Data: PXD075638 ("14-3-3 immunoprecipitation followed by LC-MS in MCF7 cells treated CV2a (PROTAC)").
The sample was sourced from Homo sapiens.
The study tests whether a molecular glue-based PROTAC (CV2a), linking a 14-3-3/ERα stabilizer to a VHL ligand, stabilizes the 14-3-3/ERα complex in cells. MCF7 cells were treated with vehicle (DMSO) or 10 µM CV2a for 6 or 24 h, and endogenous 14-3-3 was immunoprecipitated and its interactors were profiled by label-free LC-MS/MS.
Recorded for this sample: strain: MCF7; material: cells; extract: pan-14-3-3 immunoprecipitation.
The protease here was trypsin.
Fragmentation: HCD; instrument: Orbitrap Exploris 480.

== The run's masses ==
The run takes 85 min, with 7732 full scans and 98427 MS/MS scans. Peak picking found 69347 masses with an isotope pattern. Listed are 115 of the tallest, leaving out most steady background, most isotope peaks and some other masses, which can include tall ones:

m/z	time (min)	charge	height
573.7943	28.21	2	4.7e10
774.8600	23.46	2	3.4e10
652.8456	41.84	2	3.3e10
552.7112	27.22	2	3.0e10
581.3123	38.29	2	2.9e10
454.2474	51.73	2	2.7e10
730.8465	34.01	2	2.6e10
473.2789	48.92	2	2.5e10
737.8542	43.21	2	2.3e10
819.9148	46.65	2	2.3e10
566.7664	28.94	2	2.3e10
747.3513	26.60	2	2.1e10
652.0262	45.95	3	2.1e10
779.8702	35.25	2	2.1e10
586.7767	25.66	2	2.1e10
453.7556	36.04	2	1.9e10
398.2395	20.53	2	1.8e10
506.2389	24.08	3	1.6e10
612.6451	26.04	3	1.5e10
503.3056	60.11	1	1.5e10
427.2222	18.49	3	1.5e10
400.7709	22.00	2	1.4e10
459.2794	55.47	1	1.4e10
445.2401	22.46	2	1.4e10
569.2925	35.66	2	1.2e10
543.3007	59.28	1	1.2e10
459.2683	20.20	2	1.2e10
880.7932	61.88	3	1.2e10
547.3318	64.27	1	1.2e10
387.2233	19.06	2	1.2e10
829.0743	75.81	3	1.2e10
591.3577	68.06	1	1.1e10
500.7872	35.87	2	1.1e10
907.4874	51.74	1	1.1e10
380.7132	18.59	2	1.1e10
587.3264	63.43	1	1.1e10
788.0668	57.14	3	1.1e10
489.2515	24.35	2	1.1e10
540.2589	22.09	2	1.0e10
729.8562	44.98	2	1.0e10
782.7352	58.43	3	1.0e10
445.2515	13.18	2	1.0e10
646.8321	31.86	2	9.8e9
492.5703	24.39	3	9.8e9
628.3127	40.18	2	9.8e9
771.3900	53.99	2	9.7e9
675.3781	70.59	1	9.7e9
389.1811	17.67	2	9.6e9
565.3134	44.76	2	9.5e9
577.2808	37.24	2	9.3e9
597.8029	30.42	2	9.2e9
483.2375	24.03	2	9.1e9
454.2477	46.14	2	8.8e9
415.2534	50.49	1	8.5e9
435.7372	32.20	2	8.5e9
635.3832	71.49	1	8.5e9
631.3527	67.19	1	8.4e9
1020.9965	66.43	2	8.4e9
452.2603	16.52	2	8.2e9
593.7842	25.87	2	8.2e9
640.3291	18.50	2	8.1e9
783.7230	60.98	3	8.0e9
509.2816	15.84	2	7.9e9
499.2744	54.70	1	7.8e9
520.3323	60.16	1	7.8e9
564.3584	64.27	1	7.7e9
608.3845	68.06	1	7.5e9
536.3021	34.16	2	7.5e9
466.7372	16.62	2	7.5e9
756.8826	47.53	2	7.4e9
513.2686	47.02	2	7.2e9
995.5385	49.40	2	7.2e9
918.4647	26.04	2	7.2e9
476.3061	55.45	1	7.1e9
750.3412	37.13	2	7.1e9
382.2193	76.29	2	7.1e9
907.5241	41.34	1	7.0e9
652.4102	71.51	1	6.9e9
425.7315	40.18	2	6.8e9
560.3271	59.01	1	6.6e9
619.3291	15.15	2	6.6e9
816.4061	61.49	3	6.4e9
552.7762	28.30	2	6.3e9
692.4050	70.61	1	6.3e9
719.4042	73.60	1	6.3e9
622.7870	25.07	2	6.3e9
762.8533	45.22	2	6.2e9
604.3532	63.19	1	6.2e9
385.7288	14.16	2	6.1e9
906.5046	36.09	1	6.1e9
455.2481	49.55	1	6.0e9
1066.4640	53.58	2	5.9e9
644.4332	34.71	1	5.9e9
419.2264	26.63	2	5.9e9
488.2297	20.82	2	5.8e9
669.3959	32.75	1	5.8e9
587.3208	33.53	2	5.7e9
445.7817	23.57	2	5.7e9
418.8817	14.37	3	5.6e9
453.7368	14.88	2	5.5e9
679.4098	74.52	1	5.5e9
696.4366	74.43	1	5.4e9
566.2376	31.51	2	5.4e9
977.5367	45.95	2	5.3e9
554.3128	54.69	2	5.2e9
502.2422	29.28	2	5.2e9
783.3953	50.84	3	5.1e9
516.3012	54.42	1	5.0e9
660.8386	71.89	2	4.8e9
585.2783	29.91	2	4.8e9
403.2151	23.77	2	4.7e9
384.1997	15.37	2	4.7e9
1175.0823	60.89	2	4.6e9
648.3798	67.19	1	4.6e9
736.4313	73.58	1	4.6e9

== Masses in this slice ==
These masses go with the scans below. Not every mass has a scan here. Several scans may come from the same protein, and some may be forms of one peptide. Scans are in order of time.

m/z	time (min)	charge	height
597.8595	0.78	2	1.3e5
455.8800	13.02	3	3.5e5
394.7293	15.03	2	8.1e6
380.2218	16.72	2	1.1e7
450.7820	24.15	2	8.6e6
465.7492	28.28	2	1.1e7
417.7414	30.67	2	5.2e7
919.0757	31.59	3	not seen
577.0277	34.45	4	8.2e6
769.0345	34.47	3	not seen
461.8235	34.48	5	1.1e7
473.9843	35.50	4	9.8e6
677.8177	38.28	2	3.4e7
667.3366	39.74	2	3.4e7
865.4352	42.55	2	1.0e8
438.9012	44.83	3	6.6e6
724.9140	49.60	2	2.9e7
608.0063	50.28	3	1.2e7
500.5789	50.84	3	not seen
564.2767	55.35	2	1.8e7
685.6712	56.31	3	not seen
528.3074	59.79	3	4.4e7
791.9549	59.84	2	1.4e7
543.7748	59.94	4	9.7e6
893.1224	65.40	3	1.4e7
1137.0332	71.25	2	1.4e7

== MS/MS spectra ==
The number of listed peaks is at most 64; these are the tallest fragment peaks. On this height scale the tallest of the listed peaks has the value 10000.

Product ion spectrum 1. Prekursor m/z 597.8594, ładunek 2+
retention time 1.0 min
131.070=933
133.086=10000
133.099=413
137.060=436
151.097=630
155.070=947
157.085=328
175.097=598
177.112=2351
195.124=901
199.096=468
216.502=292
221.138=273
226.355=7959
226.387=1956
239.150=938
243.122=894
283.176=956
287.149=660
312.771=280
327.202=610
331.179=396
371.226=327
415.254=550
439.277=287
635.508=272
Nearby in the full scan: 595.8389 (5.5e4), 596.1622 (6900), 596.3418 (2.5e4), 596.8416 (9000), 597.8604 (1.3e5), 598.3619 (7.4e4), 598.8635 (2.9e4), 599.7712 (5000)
Peaks accounted for: no ion series assigned
ID: no reliable match

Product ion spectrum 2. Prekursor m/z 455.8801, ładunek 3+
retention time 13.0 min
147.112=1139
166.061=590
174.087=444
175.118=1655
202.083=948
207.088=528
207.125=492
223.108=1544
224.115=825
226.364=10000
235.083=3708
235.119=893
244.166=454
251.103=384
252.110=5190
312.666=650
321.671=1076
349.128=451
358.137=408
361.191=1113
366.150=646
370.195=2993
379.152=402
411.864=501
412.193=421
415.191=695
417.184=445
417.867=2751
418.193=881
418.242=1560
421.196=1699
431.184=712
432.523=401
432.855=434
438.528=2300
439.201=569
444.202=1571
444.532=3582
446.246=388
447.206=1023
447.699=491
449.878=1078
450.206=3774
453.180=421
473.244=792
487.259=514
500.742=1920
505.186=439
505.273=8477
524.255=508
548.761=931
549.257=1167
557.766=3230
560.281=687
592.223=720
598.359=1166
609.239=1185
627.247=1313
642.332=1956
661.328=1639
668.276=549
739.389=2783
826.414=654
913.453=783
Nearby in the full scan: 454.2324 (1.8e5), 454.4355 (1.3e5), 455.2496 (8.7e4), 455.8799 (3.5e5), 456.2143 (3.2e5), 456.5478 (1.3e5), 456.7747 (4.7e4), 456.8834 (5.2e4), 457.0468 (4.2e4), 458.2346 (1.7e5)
Peaks accounted for: 174.087 is internal NS-CO, 175.118 is y1, 202.083 is internal NS, 207.125 is internal PH-CO, 224.115 is a2, 235.083 is b2-NH3, 235.119 is internal PH, 252.110 is b2, 312.666 is y6-H2O^2+, 321.671 is y6^2+, 349.128 is b3-NH3, 361.191 is y7-H2O^2+, 366.150 is b3, 370.195 is y7^2+, 417.867 is y12^3+, 418.242 is y4, 431.184 is b8^2+, 449.878 is precursor-H2O^3+, 450.206 is precursor-NH3^3+, 453.180 is b4, 487.259 is y5-H2O, 500.742 is y10^2+, 505.273 is y5, 548.761 is y11-H2O^2+, 549.257 is y11-NH3^2+, 557.766 is y11^2+, 609.239 is b6-H2O, 627.247 is b6, 642.332 is y6, 739.389 is y7, 826.414 is y8, 913.453 is y9
ID: NHNSSSPHSGVSR - firm, 99%
Source protein: Mitogen-activated protein kinase kinase kinase 3 (MAP3K3, Q99759)

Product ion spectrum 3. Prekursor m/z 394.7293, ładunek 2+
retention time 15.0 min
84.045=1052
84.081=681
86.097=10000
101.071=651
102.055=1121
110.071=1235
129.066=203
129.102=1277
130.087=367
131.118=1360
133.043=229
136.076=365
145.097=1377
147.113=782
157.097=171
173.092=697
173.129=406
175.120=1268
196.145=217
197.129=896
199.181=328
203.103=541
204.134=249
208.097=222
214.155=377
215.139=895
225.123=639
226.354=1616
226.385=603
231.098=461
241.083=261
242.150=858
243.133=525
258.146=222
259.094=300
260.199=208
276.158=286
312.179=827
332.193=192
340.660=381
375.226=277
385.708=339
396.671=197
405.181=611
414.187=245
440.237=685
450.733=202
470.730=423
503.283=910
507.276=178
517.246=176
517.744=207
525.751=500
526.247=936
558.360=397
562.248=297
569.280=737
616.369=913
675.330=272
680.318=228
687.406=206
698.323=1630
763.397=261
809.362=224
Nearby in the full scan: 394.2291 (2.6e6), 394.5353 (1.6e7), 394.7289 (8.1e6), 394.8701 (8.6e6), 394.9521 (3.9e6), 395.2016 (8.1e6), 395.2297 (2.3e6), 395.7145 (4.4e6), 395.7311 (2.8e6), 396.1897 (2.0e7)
Peaks accounted for: 84.045 is E-H2O immonium, 84.081 is K-NH3 immonium, 86.097 is L/I immonium, 102.055 is E immonium, 129.102 is y1-H2O, 130.087 is y1-NH3, 145.097 is a2, 147.113 is y1, 173.092 is b2, 242.150 is internal AIG, 258.146 is y2-H2O, 276.158 is y2, 375.226 is y3, 503.283 is y5, 616.369 is y6, 687.406 is y7
ID: TAIGAVEK - firm, 98%
Source protein: Transmembrane and coiled-coil domain-containing protein 3 (TMCO3, Q6UWJ1)

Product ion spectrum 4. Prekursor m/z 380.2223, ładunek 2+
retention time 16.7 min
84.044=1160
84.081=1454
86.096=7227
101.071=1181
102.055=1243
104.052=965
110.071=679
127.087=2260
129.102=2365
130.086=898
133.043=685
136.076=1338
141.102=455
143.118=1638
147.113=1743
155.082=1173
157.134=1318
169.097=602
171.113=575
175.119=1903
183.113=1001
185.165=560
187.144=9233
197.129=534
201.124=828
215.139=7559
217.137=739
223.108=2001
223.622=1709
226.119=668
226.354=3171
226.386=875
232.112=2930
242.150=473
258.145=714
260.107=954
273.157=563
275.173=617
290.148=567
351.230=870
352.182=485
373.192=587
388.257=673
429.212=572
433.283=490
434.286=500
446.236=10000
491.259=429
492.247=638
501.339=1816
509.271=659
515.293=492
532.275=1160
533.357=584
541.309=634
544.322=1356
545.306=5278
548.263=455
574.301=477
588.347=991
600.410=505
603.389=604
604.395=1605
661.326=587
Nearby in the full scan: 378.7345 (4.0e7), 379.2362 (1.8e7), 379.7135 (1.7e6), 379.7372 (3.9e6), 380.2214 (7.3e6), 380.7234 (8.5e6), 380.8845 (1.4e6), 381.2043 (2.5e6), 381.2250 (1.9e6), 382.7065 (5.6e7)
Peaks accounted for: 86.096 is L/I immonium, 175.119 is y1, 187.144 is a2, 197.129 is b2-H2O, 215.139 is b2, 223.622 is y4^2+, 273.157 is y5^2+, 429.212 is y4-NH3, 446.236 is y4, 545.306 is y5
ID: TLVPSSR - fair, 70%; alternatively none of these - speculative, 30%
Source protein: Mitogen-activated protein kinase kinase kinase 3 (MAP3K3, Q99759), if the peptide is right

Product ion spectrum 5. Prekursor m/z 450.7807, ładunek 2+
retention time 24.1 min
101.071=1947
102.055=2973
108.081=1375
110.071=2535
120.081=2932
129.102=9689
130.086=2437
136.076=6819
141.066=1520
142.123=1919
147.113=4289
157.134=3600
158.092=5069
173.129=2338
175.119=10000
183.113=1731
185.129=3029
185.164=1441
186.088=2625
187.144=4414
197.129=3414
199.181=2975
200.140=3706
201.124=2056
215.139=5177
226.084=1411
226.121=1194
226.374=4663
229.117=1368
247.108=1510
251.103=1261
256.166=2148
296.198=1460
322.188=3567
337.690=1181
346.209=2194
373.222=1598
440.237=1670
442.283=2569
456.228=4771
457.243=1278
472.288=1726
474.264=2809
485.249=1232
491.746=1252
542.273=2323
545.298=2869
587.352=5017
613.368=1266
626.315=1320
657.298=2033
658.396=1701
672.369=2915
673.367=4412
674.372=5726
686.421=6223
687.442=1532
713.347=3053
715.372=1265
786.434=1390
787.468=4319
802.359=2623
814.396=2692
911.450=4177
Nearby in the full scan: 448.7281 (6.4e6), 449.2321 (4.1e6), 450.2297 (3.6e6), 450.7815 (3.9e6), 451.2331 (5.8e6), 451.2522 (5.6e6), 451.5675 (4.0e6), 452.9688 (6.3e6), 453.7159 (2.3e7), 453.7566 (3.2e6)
Peaks accounted for: 101.071 is Q immonium, 129.102 is y1-H2O, 130.086 is y1-NH3, 147.113 is y1, 187.144 is a2, 197.129 is b2-H2O, 215.139 is b2, 296.198 is b3-H2O, 346.209 is y3, 457.243 is y4-NH3, 474.264 is y4, 587.352 is y5, 686.421 is y6, 787.468 is y7
ID: LTVLQAQK - firm, 99%
Source protein: Centrosomal protein of 89 kDa (CEP89, Q96ST8)
Apparently also in the isolation window: NAALAPTSWHQR/3 at m/z 451.23, with 175.119 is y1, 186.088 is b2, 440.237 is y3, 626.315 is y4, 713.347 is y5, 814.396 is y6, 911.450 is y7

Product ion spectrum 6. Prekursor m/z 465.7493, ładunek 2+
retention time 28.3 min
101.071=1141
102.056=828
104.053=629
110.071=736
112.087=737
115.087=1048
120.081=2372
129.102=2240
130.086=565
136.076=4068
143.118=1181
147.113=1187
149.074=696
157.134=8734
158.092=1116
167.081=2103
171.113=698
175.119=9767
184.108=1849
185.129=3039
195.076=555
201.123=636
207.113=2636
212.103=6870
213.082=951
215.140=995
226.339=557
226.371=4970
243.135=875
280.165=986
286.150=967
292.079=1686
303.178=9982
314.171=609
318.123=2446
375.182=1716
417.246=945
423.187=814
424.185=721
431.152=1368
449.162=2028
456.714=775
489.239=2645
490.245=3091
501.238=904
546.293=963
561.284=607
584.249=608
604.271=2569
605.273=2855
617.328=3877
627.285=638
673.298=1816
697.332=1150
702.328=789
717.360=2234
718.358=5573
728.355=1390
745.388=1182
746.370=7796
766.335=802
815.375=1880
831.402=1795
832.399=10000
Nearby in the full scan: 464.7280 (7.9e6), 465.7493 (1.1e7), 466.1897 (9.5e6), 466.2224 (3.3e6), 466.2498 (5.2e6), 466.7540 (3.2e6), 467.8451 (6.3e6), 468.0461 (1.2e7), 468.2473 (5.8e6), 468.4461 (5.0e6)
Peaks accounted for: 102.056 is E immonium, 112.087 is R-NH3 immonium, 157.134 is a2, 158.092 is y1-NH3, 175.119 is y1, 185.129 is b2, 286.150 is y2-H2O, 314.171 is b3, 417.246 is y3, 546.293 is y4, 617.328 is y5, 728.355 is y6-H2O, 746.370 is y6
ID: ALEAELER - firm, 98%
Source protein: Centrosomal protein of 89 kDa (CEP89, Q96ST8)

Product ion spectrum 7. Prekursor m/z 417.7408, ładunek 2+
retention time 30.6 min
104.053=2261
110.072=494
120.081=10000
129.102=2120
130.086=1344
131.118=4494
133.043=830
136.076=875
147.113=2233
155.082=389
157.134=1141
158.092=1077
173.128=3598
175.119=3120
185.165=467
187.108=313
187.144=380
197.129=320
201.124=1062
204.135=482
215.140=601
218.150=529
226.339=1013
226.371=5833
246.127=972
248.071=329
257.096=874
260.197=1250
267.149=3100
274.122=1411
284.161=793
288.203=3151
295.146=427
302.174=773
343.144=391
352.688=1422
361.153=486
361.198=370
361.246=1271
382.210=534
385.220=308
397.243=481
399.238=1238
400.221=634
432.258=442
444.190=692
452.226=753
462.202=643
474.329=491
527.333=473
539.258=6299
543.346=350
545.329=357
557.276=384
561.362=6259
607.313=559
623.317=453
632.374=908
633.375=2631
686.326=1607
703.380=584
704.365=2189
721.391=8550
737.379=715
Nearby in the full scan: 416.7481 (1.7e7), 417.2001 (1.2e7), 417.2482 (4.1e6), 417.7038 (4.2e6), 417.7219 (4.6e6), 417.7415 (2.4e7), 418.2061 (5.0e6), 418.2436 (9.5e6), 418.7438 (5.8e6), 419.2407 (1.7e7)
Peaks accounted for: 129.102 is y1-H2O, 130.086 is y1-NH3, 133.043 is C(cam) immonium, 147.113 is y1, 246.127 is a2, 260.197 is y2, 274.122 is b2, 343.144 is b3-H2O, 352.688 is y6-NH3^2+, 361.153 is b3, 361.198 is y6^2+, 361.246 is y3, 462.202 is internal C(cam)SLT, 474.329 is y4, 543.346 is y5-H2O, 557.276 is b5-H2O, 561.362 is y5, 703.380 is y6-H2O, 704.365 is y6-NH3, 721.391 is y6
ID: LC(cam)SLTLK - firm, 99%
Source protein: Phosphofurin acidic cluster sorting protein 2 (PACS2, Q86VP3)

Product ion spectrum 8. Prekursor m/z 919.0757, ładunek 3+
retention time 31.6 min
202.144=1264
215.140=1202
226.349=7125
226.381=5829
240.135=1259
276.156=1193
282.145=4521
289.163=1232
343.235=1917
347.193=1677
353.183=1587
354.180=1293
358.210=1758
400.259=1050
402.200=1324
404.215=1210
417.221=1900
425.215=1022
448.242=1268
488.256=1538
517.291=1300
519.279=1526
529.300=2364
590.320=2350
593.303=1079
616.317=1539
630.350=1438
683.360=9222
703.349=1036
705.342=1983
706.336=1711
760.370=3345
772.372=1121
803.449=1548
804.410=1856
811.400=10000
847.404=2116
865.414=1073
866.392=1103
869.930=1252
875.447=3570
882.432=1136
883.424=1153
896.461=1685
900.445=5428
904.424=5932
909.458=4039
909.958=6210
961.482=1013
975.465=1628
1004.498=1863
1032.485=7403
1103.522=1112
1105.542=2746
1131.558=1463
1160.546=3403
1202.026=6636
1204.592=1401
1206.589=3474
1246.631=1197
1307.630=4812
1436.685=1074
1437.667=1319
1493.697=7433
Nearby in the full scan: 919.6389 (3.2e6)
Peaks accounted for: 240.135 is internal APA, 282.145 is b3, 289.163 is y3, 353.183 is b4, 354.180 is internal PGAGA, 417.221 is y5, 425.215 is internal PGAGAA, 488.256 is y6, 616.317 is y8, 703.349 is y9, 760.370 is y10, 847.404 is y11, 904.424 is y12, 975.465 is y13, 1032.485 is y14, 1103.522 is y15, 1160.546 is y16, 1202.026 is y33^2+
ID: (ac)-AAPAPGAGAASGGAGC(cam)SGGGAGAGAGSGSGAAGAGGR - good, 90%
Source protein: F-box/SPRY domain-containing protein 1 (FBXO45, P0C2W1)
Apparently also in the isolation window: TLKGETTTEAVDAATAEK/2 at m/z 918.46, with 215.140 is b2, 276.156 is y2, 343.235 is b3, 347.193 is y3, 400.259 is b4, 448.242 is y4, 519.279 is y5, 529.300 is b5, 590.320 is y6, 630.350 is b6, 705.342 is y7, 804.410 is y8, 875.447 is y9, 961.482 is b9, 1004.498 is y10, 1105.542 is y11, 1206.589 is y12, 1307.630 is y13, 1436.685 is y14, 1493.697 is y15

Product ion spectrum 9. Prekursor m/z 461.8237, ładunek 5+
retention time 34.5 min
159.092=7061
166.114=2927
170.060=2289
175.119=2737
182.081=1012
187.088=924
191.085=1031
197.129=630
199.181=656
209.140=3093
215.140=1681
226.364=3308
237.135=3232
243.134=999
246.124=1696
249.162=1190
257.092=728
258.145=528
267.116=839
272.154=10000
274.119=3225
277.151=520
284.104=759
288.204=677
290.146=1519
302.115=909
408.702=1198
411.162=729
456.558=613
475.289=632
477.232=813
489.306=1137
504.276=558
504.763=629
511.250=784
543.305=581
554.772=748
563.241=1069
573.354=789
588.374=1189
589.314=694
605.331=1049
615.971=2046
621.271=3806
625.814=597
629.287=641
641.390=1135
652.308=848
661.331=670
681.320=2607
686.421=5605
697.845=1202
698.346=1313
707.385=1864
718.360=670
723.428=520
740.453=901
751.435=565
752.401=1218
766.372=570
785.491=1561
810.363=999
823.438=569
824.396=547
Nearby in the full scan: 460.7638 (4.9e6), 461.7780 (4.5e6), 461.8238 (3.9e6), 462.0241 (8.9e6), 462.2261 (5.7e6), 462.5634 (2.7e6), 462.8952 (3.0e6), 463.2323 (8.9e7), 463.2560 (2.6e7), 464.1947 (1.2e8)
Peaks accounted for: 159.092 is W immonium, 166.114 is y2^2+, 175.119 is y1, 246.124 is a2, 258.145 is internal GSL, 272.154 is y4^2+, 274.119 is b2, 408.702 is y7^2+, 411.162 is internal HSAD, 477.232 is y8^2+, 511.250 is y14^3+, 543.305 is y4, 615.971 is y18^3+, 625.814 is y11^2+, 697.845 is y13^2+, 698.346 is y13^2+ iso1, 766.372 is y14^2+
ID: WSWGGSLHGSPSIHSADPDRR - firm, 99%
Source protein: Ensconsin (MAP7, Q14244)

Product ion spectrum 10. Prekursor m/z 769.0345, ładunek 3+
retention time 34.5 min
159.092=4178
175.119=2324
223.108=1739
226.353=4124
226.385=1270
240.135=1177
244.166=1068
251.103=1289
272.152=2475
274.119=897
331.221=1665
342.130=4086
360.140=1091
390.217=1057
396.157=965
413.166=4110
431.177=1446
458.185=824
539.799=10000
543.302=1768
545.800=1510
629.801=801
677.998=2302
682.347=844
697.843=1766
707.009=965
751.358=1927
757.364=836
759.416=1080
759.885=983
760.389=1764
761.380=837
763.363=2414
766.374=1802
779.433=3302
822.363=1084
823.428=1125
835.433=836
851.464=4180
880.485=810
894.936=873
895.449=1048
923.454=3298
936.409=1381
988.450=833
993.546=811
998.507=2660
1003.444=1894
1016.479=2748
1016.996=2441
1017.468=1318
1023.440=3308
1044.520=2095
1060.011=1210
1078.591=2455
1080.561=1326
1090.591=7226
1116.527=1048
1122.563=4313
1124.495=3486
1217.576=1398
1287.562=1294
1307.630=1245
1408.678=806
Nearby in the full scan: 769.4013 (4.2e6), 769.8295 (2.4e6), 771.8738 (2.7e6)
Same neutral mass as scan 9, at another charge and at about the same time. Recurring here: that scan's b2, y1, y4, y4^2+, y13^2+ and y14^2+.
Peaks accounted for: 159.092 is W immonium, 175.119 is y1, 272.152 is y4^2+, 274.119 is b2, 331.221 is y2, 543.302 is y4, 677.998 is y19^3+, 697.843 is y13^2+, 707.009 is y20^3+, 757.364 is y14-H2O^2+, 763.363 is precursor-NH3^3+, 766.374 is y14^2+, 894.936 is y17^2+, 923.454 is y18^2+, 1016.479 is y19^2+, 1060.011 is y20^2+
ID: WSWGGSLHGSPSIHSADPDRR - good, 90%
Source protein: Ensconsin (MAP7, Q14244)

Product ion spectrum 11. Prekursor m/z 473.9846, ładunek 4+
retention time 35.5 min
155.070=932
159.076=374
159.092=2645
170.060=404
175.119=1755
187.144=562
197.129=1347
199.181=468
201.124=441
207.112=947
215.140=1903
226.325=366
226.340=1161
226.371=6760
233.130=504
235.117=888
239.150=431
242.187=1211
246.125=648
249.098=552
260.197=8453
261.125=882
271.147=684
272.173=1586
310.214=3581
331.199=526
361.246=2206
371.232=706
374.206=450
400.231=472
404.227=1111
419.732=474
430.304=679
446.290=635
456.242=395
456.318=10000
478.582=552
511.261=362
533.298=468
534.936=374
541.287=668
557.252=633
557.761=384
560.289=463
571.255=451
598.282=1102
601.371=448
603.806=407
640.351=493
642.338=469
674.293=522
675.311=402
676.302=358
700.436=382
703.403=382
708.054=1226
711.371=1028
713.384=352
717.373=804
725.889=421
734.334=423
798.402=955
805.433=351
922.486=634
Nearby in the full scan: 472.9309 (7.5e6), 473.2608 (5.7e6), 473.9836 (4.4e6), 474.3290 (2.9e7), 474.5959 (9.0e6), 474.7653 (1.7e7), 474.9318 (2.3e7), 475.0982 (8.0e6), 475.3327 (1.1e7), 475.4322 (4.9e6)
Peaks accounted for: 159.092 is W immonium, 175.119 is y1, 246.125 is a2, 271.147 is y5^2+, 404.227 is y4, 419.732 is y8^2+, 478.582 is y15^3+, 541.287 is y5, 560.289 is y11^2+, 717.373 is y15^2+
ID: WSWGGSLHGSPSIHSAAR - good, 90%
Source protein: a variant or close relative of Ensconsin (MAP7, Q14244)

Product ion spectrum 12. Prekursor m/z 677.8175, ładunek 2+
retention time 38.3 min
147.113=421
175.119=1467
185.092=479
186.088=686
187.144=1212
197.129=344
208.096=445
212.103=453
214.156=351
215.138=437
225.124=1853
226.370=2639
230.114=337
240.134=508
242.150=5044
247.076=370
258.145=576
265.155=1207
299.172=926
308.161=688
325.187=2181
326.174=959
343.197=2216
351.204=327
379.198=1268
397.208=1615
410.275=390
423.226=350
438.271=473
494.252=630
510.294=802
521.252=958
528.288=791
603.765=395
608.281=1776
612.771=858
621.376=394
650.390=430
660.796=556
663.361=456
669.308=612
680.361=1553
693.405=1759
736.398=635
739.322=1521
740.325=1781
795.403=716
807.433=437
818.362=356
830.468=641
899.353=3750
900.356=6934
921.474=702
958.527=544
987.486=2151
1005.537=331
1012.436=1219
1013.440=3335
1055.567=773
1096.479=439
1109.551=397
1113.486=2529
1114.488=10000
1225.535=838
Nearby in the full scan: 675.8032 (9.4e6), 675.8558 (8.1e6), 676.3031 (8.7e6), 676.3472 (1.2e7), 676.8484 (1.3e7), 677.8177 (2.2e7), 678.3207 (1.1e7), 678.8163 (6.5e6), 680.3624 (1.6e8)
Peaks accounted for: 175.119 is y1, 214.156 is a2, 225.124 is b2-NH3, 242.150 is b2, 325.187 is b3-H2O, 326.174 is b3-NH3, 343.197 is b3, 438.271 is b4-H2O, 521.252 is y5, 608.281 is y6, 669.308 is precursor-NH3^2+, 739.322 is y7, 899.353 is y8, 1012.436 is y9, 1113.486 is y10
ID: LQTIC(cam)MSGTGMR - firm, 99%
Source protein: Mitogen-activated protein kinase kinase kinase 3 (MAP3K3, Q99759)

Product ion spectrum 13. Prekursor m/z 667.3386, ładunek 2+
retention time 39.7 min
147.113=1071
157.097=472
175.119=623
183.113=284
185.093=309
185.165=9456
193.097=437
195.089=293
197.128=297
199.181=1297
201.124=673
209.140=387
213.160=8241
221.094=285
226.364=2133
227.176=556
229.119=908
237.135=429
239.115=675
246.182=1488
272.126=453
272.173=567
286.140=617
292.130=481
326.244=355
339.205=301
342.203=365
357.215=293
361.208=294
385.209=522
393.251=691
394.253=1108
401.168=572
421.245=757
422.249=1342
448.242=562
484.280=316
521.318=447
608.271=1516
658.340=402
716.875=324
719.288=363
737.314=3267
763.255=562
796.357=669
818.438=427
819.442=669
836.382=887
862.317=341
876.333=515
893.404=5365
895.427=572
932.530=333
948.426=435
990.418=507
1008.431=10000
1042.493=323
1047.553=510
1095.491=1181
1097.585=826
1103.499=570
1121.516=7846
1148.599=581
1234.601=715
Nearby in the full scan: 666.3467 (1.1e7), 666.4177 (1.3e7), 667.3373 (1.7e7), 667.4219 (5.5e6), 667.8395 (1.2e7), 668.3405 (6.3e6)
Peaks accounted for: 147.113 is y1, 157.097 is internal GV, 185.165 is a2, 199.181 is internal LI-CO, 201.124 is internal ID-CO, 213.160 is b2, 227.176 is internal LI, 229.119 is internal ID, 246.182 is y2, 272.126 is internal DGV, 286.140 is internal IDG, 326.244 is b3, 342.203 is internal LID, 361.208 is y3, 385.209 is internal IDGV, 401.168 is internal DGVE, 448.242 is y4, 608.271 is y5, 737.314 is y6, 836.382 is y7, 893.404 is y8, 990.418 is y9-H2O, 1008.431 is y9, 1103.499 is y10-H2O, 1121.516 is y10, 1234.601 is y11
ID: VLIDGVEC(cam)SDVK - firm, 99%
Source protein: Phosphofurin acidic cluster sorting protein 2 (PACS2, Q86VP3)

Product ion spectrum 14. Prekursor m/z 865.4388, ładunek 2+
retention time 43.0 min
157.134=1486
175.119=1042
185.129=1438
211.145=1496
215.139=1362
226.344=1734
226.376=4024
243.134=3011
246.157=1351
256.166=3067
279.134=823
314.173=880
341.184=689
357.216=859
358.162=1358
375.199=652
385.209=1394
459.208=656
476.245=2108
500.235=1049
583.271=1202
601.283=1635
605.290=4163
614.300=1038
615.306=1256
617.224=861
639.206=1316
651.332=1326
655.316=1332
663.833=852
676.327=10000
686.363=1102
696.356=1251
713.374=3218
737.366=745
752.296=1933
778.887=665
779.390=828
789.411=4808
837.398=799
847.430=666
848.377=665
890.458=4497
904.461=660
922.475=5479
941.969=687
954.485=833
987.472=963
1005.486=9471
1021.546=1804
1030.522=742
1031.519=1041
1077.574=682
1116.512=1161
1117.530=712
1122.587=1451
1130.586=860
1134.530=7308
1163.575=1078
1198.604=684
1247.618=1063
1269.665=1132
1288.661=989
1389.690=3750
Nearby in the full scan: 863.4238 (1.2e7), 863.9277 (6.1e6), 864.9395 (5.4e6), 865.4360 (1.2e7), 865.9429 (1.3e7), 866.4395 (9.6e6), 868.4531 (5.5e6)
Peaks accounted for: 175.119 is y1, 215.139 is a2, 243.134 is b2, 314.173 is b3, 583.271 is b6-H2O, 601.283 is b6, 1030.522 is y9
ID: LEAQ(deam)SAVQDTPDIVSR - speculative, 20%; alternatively ALENSSLMKGTHRER at M+1 - speculative, 15%; alternatively none of these - fair, 65%
The fragments do not clearly separate these candidates.
Source protein: Phosphofurin acidic cluster sorting protein 2 (PACS2, Q86VP3), if the peptide is right

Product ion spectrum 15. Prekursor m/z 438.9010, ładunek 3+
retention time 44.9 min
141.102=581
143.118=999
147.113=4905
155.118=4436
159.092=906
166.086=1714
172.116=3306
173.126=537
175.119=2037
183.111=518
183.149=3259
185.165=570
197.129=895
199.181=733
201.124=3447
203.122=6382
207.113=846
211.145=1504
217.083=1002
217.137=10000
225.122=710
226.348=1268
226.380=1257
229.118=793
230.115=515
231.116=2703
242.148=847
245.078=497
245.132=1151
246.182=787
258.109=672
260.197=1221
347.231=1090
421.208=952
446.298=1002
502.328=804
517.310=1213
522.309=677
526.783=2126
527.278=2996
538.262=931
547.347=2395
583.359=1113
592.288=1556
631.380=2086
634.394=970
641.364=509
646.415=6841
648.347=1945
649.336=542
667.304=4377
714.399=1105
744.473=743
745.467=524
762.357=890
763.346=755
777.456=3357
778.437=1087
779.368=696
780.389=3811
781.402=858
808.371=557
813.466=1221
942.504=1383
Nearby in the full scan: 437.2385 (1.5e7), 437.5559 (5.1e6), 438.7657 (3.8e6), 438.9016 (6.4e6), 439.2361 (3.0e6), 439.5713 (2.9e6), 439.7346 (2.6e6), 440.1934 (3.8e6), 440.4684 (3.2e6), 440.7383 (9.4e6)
Peaks accounted for: 147.113 is y1, 217.137 is a2, 245.132 is b2, 246.182 is y2, 446.298 is y4, 526.783 is y9-H2O^2+, 527.278 is y9-NH3^2+, 583.359 is y5, 714.399 is y6, 813.466 is y7, 942.504 is y8
ID: MIQEVMHSLVK - firm, 99%
Source protein: Exocyst complex component 2 (EXOC2, Q96KP1)
Apparently also in the isolation window: VMVSISLK/2 at m/z 438.76, with 231.116 is b2, 260.197 is y2, 347.231 is y3, 547.347 is y5, 646.415 is y6, 777.456 is y7

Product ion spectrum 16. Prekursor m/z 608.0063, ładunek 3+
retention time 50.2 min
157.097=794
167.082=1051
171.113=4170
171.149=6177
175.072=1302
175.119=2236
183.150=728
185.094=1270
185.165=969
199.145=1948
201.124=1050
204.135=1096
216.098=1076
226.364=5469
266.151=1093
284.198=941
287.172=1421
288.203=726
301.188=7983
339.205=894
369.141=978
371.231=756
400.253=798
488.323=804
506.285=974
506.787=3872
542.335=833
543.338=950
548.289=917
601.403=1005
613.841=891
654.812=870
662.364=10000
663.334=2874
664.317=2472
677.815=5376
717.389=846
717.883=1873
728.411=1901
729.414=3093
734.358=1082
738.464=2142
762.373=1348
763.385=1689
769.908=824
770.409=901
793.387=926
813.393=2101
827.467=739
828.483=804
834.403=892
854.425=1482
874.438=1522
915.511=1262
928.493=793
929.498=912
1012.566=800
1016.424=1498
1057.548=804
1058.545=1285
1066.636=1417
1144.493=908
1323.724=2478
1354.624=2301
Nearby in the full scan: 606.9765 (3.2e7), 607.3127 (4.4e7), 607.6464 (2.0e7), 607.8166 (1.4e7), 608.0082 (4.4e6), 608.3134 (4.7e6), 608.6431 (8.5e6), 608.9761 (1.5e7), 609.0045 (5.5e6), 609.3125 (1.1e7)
Peaks accounted for: 171.113 is b2, 175.119 is y1, 284.198 is b3, 288.203 is y2, 371.231 is b4, 488.323 is y4, 601.403 is y5, 613.841 is y10^2+, 662.364 is y11^2+, 717.389 is y12-H2O^2+, 717.883 is y12-NH3^2+, 738.464 is y6, 769.908 is y13^2+, 770.409 is y13^2+ iso1, 1066.636 is y9, 1323.724 is y11
ID: AVLSQPC(cam)NTLHLTVLR - firm, 99%
Source protein: Ligand of Numb protein X 2 (LNX2, Q8N448)

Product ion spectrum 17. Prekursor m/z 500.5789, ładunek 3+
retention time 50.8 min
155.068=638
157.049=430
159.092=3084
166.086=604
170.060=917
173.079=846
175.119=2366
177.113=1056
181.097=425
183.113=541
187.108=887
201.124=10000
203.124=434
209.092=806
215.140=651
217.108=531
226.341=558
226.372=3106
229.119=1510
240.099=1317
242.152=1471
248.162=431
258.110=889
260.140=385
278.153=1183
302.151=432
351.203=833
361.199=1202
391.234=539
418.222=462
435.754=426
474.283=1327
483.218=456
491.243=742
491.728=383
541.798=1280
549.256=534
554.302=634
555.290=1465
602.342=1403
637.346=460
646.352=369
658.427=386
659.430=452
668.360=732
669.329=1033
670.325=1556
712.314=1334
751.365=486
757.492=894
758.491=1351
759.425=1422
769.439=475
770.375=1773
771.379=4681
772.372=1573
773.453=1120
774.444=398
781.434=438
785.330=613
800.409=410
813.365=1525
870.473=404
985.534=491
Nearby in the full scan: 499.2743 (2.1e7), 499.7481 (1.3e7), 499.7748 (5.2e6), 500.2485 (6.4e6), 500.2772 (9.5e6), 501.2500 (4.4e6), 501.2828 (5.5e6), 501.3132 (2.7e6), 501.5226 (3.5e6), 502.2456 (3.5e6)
Peaks accounted for: 159.092 is W immonium, 175.119 is y1, 240.099 is b2-H2O, 258.110 is b2, 361.199 is y2, 391.234 is y6^2+, 418.222 is y3, 541.798 is y9^2+, 668.360 is y5, 781.434 is y6, 985.534 is y8
ID: EQC(cam)PGFLLHGWR - firm, 99%
Source protein: Prickle planar cell polarity protein 3 (PRICKLE3, O43900)

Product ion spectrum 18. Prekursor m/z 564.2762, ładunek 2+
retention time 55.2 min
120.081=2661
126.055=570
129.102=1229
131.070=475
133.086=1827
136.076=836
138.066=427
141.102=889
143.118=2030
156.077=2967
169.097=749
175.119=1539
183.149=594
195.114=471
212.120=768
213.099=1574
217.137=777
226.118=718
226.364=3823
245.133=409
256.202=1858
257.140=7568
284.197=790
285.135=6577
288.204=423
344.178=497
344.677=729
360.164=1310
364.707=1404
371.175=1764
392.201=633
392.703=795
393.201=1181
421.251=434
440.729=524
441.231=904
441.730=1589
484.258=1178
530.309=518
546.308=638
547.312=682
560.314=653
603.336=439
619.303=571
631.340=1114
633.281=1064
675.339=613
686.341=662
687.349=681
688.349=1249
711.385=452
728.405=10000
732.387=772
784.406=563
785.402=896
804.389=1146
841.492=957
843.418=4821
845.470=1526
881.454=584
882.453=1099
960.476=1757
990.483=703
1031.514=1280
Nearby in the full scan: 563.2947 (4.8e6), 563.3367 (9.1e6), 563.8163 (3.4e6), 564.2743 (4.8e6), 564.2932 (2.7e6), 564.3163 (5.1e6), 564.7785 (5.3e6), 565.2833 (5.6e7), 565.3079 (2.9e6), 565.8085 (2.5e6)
Peaks accounted for: 120.081 is F immonium, 138.066 is y1-H2O, 156.077 is y1, 213.099 is y2, 257.140 is a2, 285.135 is b2, 360.164 is y3, 371.175 is internal PIC(cam), 484.258 is internal PIC(cam)I, 633.281 is y5, 688.349 is internal PIC(cam)IFG, 843.418 is y7, 990.483 is y8
ID: HFPIC(cam)IFGH - firm, 99%
Source protein: Phosphofurin acidic cluster sorting protein 2 (PACS2, Q86VP3)

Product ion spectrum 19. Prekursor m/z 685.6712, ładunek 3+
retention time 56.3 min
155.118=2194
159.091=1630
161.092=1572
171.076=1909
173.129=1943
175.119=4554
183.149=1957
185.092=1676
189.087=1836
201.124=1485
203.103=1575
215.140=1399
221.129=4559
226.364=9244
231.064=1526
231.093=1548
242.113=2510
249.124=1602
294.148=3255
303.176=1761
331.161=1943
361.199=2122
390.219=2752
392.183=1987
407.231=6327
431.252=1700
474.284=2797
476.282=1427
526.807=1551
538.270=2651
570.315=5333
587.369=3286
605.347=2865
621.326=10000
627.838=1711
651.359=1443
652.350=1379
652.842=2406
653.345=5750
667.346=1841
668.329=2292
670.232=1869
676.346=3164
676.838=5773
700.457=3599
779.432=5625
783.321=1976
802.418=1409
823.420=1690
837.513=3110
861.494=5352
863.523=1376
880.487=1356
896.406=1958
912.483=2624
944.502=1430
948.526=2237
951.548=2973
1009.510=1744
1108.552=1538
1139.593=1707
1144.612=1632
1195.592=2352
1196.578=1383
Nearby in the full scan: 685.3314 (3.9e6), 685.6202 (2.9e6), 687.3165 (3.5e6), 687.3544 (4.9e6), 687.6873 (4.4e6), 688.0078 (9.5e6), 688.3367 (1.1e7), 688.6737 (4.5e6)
Peaks accounted for: 161.092 is a2, 171.076 is b2-H2O, 189.087 is b2, 242.113 is b3-H2O, 331.161 is b4, 407.231 is y3, 431.252 is y7^2+, 538.270 is y4, 651.359 is y5, 861.494 is y7, 948.526 is y8, 1108.552 is y9, 1195.592 is y10
ID: STAALSGEAASC(cam)SPIIMPYK at M+1 - good, 90%
Source protein: Ensconsin (MAP7, Q14244)

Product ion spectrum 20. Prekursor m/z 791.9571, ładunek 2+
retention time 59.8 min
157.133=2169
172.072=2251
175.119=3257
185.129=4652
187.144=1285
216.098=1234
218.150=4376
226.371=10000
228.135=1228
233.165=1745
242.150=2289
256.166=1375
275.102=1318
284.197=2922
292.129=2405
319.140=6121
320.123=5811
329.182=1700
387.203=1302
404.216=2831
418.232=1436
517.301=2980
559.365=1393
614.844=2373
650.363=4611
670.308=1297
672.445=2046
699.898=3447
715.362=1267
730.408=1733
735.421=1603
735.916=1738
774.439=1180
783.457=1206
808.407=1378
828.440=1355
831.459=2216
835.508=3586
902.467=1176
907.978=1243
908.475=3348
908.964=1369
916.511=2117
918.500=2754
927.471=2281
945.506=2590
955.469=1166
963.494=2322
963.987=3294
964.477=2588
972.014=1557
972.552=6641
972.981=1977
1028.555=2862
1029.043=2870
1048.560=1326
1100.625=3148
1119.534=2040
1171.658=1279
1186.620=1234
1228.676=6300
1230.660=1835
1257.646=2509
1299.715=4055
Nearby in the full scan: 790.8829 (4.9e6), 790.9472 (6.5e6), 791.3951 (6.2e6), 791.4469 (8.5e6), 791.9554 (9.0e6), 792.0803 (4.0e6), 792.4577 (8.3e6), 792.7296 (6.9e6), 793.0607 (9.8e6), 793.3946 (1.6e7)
Peaks accounted for: 157.133 is a2, 175.119 is y1, 185.129 is b2, 228.135 is internal VAG, 242.150 is internal AVA, 284.197 is b3, 559.365 is y5, 614.844 is y11^2+, 650.363 is y12^2+, 672.445 is y6, 699.898 is y13^2+, 730.408 is b8-H2O, 735.421 is y14^2+, 835.508 is y7, 972.552 is y8, 1100.625 is y9, 1171.658 is y10, 1228.676 is y11, 1299.715 is y12
ID: IAVAGAQHYLSAILR - firm, 99%
Source protein: Phosphofurin acidic cluster sorting protein 2 (PACS2, Q86VP3)

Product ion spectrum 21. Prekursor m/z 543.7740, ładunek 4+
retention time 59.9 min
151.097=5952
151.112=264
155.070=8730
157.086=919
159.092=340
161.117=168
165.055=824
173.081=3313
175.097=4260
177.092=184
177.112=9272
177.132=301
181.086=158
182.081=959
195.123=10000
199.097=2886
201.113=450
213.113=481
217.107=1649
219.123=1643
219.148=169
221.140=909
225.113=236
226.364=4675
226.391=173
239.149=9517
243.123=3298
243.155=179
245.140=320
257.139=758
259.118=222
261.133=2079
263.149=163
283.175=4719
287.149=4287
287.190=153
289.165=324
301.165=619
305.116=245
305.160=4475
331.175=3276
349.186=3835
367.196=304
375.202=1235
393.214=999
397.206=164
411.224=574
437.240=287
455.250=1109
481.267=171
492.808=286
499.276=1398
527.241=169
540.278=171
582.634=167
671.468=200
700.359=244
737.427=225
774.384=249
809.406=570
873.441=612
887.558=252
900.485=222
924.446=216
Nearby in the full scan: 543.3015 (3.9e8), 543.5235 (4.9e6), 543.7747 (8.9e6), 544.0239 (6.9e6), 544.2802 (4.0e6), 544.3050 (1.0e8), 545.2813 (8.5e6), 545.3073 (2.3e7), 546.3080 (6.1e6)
Peaks accounted for: 182.081 is y1, 540.278 is b5, 582.634 is b15^3+, 700.359 is b12^2+, 809.406 is b14^2+, 873.441 is b15^2+
ID: QRPSAEELLTHHFAQLMY at M+1 - speculative, 30%; alternatively none of these - fair, 70%
Source protein: Mitogen-activated protein kinase kinase kinase 3 (MAP3K3, Q99759), if the peptide is right

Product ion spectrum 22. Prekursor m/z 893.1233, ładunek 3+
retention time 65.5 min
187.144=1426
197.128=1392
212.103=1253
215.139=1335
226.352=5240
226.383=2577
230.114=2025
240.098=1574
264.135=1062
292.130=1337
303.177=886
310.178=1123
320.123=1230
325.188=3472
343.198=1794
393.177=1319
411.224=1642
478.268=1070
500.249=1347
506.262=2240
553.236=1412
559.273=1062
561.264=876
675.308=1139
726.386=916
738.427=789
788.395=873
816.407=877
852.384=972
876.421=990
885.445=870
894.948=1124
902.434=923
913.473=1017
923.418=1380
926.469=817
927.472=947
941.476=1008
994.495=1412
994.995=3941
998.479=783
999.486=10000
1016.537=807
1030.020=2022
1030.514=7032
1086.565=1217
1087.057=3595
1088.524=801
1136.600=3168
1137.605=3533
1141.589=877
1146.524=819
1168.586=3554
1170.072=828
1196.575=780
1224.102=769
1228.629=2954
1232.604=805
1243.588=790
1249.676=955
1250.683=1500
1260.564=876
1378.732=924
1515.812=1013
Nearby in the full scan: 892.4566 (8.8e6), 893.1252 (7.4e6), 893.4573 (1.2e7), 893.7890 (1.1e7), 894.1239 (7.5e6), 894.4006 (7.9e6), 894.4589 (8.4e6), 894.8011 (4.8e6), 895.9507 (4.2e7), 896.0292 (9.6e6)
Peaks accounted for: 187.144 is a2, 197.128 is b2-H2O, 215.139 is b2, 310.178 is y2, 325.188 is b3-H2O, 343.198 is b3, 393.177 is internal TQY, 411.224 is y3, 478.268 is a4, 506.262 is b4, 726.386 is y6, 926.469 is y8, 927.472 is y8 iso1, 994.495 is y18^2+, 1030.020 is y19^2+, 1086.565 is y20^2+, 1136.600 is y10, 1137.605 is y10 iso1, 1146.524 is b11-NH3, 1249.676 is y11
ID: ITQYIAGANC(cam)AHQLPIAEAMLTYK - good, 90%
Source protein: Phosphofurin acidic cluster sorting protein 2 (PACS2, Q86VP3)

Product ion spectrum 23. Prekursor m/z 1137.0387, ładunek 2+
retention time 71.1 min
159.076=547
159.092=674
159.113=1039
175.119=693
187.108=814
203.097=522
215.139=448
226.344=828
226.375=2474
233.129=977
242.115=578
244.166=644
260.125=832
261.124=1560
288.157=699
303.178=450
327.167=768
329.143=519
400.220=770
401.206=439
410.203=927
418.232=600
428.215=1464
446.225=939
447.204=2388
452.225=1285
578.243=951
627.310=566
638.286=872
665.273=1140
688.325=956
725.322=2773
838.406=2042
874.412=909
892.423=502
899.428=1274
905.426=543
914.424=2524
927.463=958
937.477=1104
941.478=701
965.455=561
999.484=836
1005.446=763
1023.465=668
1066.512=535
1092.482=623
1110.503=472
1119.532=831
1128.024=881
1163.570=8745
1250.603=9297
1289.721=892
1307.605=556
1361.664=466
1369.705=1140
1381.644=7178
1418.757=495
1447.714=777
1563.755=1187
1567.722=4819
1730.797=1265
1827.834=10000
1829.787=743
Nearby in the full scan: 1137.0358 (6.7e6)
Peaks accounted for: 159.076 is internal TG, 159.092 is W immonium, 159.113 is a2, 175.119 is y1, 187.108 is b2, 233.129 is internal PY-CO, 242.115 is internal TGT-H2O, 260.125 is internal TGT, 261.124 is internal PY, 288.157 is b3, 327.167 is b4-H2O, 418.232 is a5, 428.215 is b5-H2O, 446.225 is b5, 447.204 is internal PYW, 452.225 is y4, 578.243 is internal PYWM, 638.286 is y6, 665.273 is internal PYWMS, 688.325 is b7-H2O, 725.322 is y7, 838.406 is y8, 874.412 is b8-H2O, 892.423 is b8, 905.426 is y16-H2O^2+, 914.424 is y16^2+, 937.477 is y9, 1005.446 is b9-H2O, 1023.465 is b9, 1066.512 is y10, 1092.482 is b10-H2O, 1110.503 is b10, 1128.024 is precursor-H2O^2+, 1163.570 is y11, 1250.603 is y12, 1381.644 is y13, 1567.722 is y14, 1730.797 is y15, 1827.834 is y16
ID: SVTGTPYWMSPEVISGEGYGR - good, 90%
Source protein: Mitogen-activated protein kinase kinase kinase 3 (MAP3K3, Q99759) (or a close relative)

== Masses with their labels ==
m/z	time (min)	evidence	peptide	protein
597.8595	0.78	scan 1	unknown	-
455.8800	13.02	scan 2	NHNSSSPHSGVSR	MAP3K3
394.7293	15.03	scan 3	TAIGAVEK	TMCO3
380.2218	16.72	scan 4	TLVPSSR (uncertain)	MAP3K3, if the peptide is right
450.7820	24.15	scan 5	LTVLQAQK	CEP89
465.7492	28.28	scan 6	ALEAELER	CEP89
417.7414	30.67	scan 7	LC(cam)SLTLK	PACS2
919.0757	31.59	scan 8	(ac)-AAPAPGAGAASGGAGC(cam)SGGGAGAGAGSGSGAAGAGGR	FBXO45
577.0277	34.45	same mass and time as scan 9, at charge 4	WSWGGSLHGSPSIHSADPDRR	MAP7
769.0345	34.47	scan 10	WSWGGSLHGSPSIHSADPDRR	MAP7
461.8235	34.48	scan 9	WSWGGSLHGSPSIHSADPDRR	MAP7
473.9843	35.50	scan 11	WSWGGSLHGSPSIHSAAR	a variant or close relative of MAP7
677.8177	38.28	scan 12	LQTIC(cam)MSGTGMR	MAP3K3
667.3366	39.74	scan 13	VLIDGVEC(cam)SDVK	PACS2
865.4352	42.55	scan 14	LEAQ(deam)SAVQDTPDIVSR (only a guess)	PACS2, if the peptide is right
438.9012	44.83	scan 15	MIQEVMHSLVK	EXOC2
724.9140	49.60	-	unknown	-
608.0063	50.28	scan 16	AVLSQPC(cam)NTLHLTVLR	LNX2
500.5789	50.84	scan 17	EQC(cam)PGFLLHGWR	PRICKLE3
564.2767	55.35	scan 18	HFPIC(cam)IFGH	PACS2
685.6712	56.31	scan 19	STAALSGEAASC(cam)SPIIMPYK at M+1	MAP7
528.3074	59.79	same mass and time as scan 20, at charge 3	IAVAGAQHYLSAILR	PACS2
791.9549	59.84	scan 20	IAVAGAQHYLSAILR	PACS2
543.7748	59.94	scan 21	QRPSAEELLTHHFAQLMY at M+1 (only a guess)	MAP3K3, if the peptide is right
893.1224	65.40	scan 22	ITQYIAGANC(cam)AHQLPIAEAMLTYK	PACS2
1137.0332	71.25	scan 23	SVTGTPYWMSPEVISGEGYGR	MAP3K3 (or a close relative)

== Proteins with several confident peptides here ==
- Scans 2, 12 and 23: 3 peptides of Mitogen-activated protein kinase kinase kinase 3 (MAP3K3, Q99759). These scans cover residues 126-138 and 514-546 of its 626 residues. 1 of the peptides could also come from a close relative. Scans 4 and 21 may belong here too.
- Scans 5 and 6: 2 peptides of Centrosomal protein of 89 kDa (CEP89, Q96ST8). These scans cover residues 542-549 and 565-572 of its 783 residues.
- Scans 7, 13, 18, 20 and 22: 5 peptides of Phosphofurin acidic cluster sorting protein 2 (PACS2, Q86VP3). These scans cover residues 41-47, 551-565, 637-660, 851-862 and 876-884 of its 889 residues. Scan 14 may belong here too.
- Scans 9, 10, 11 and 19: 3 peptides of Ensconsin (MAP7, Q14244) or of its close relatives.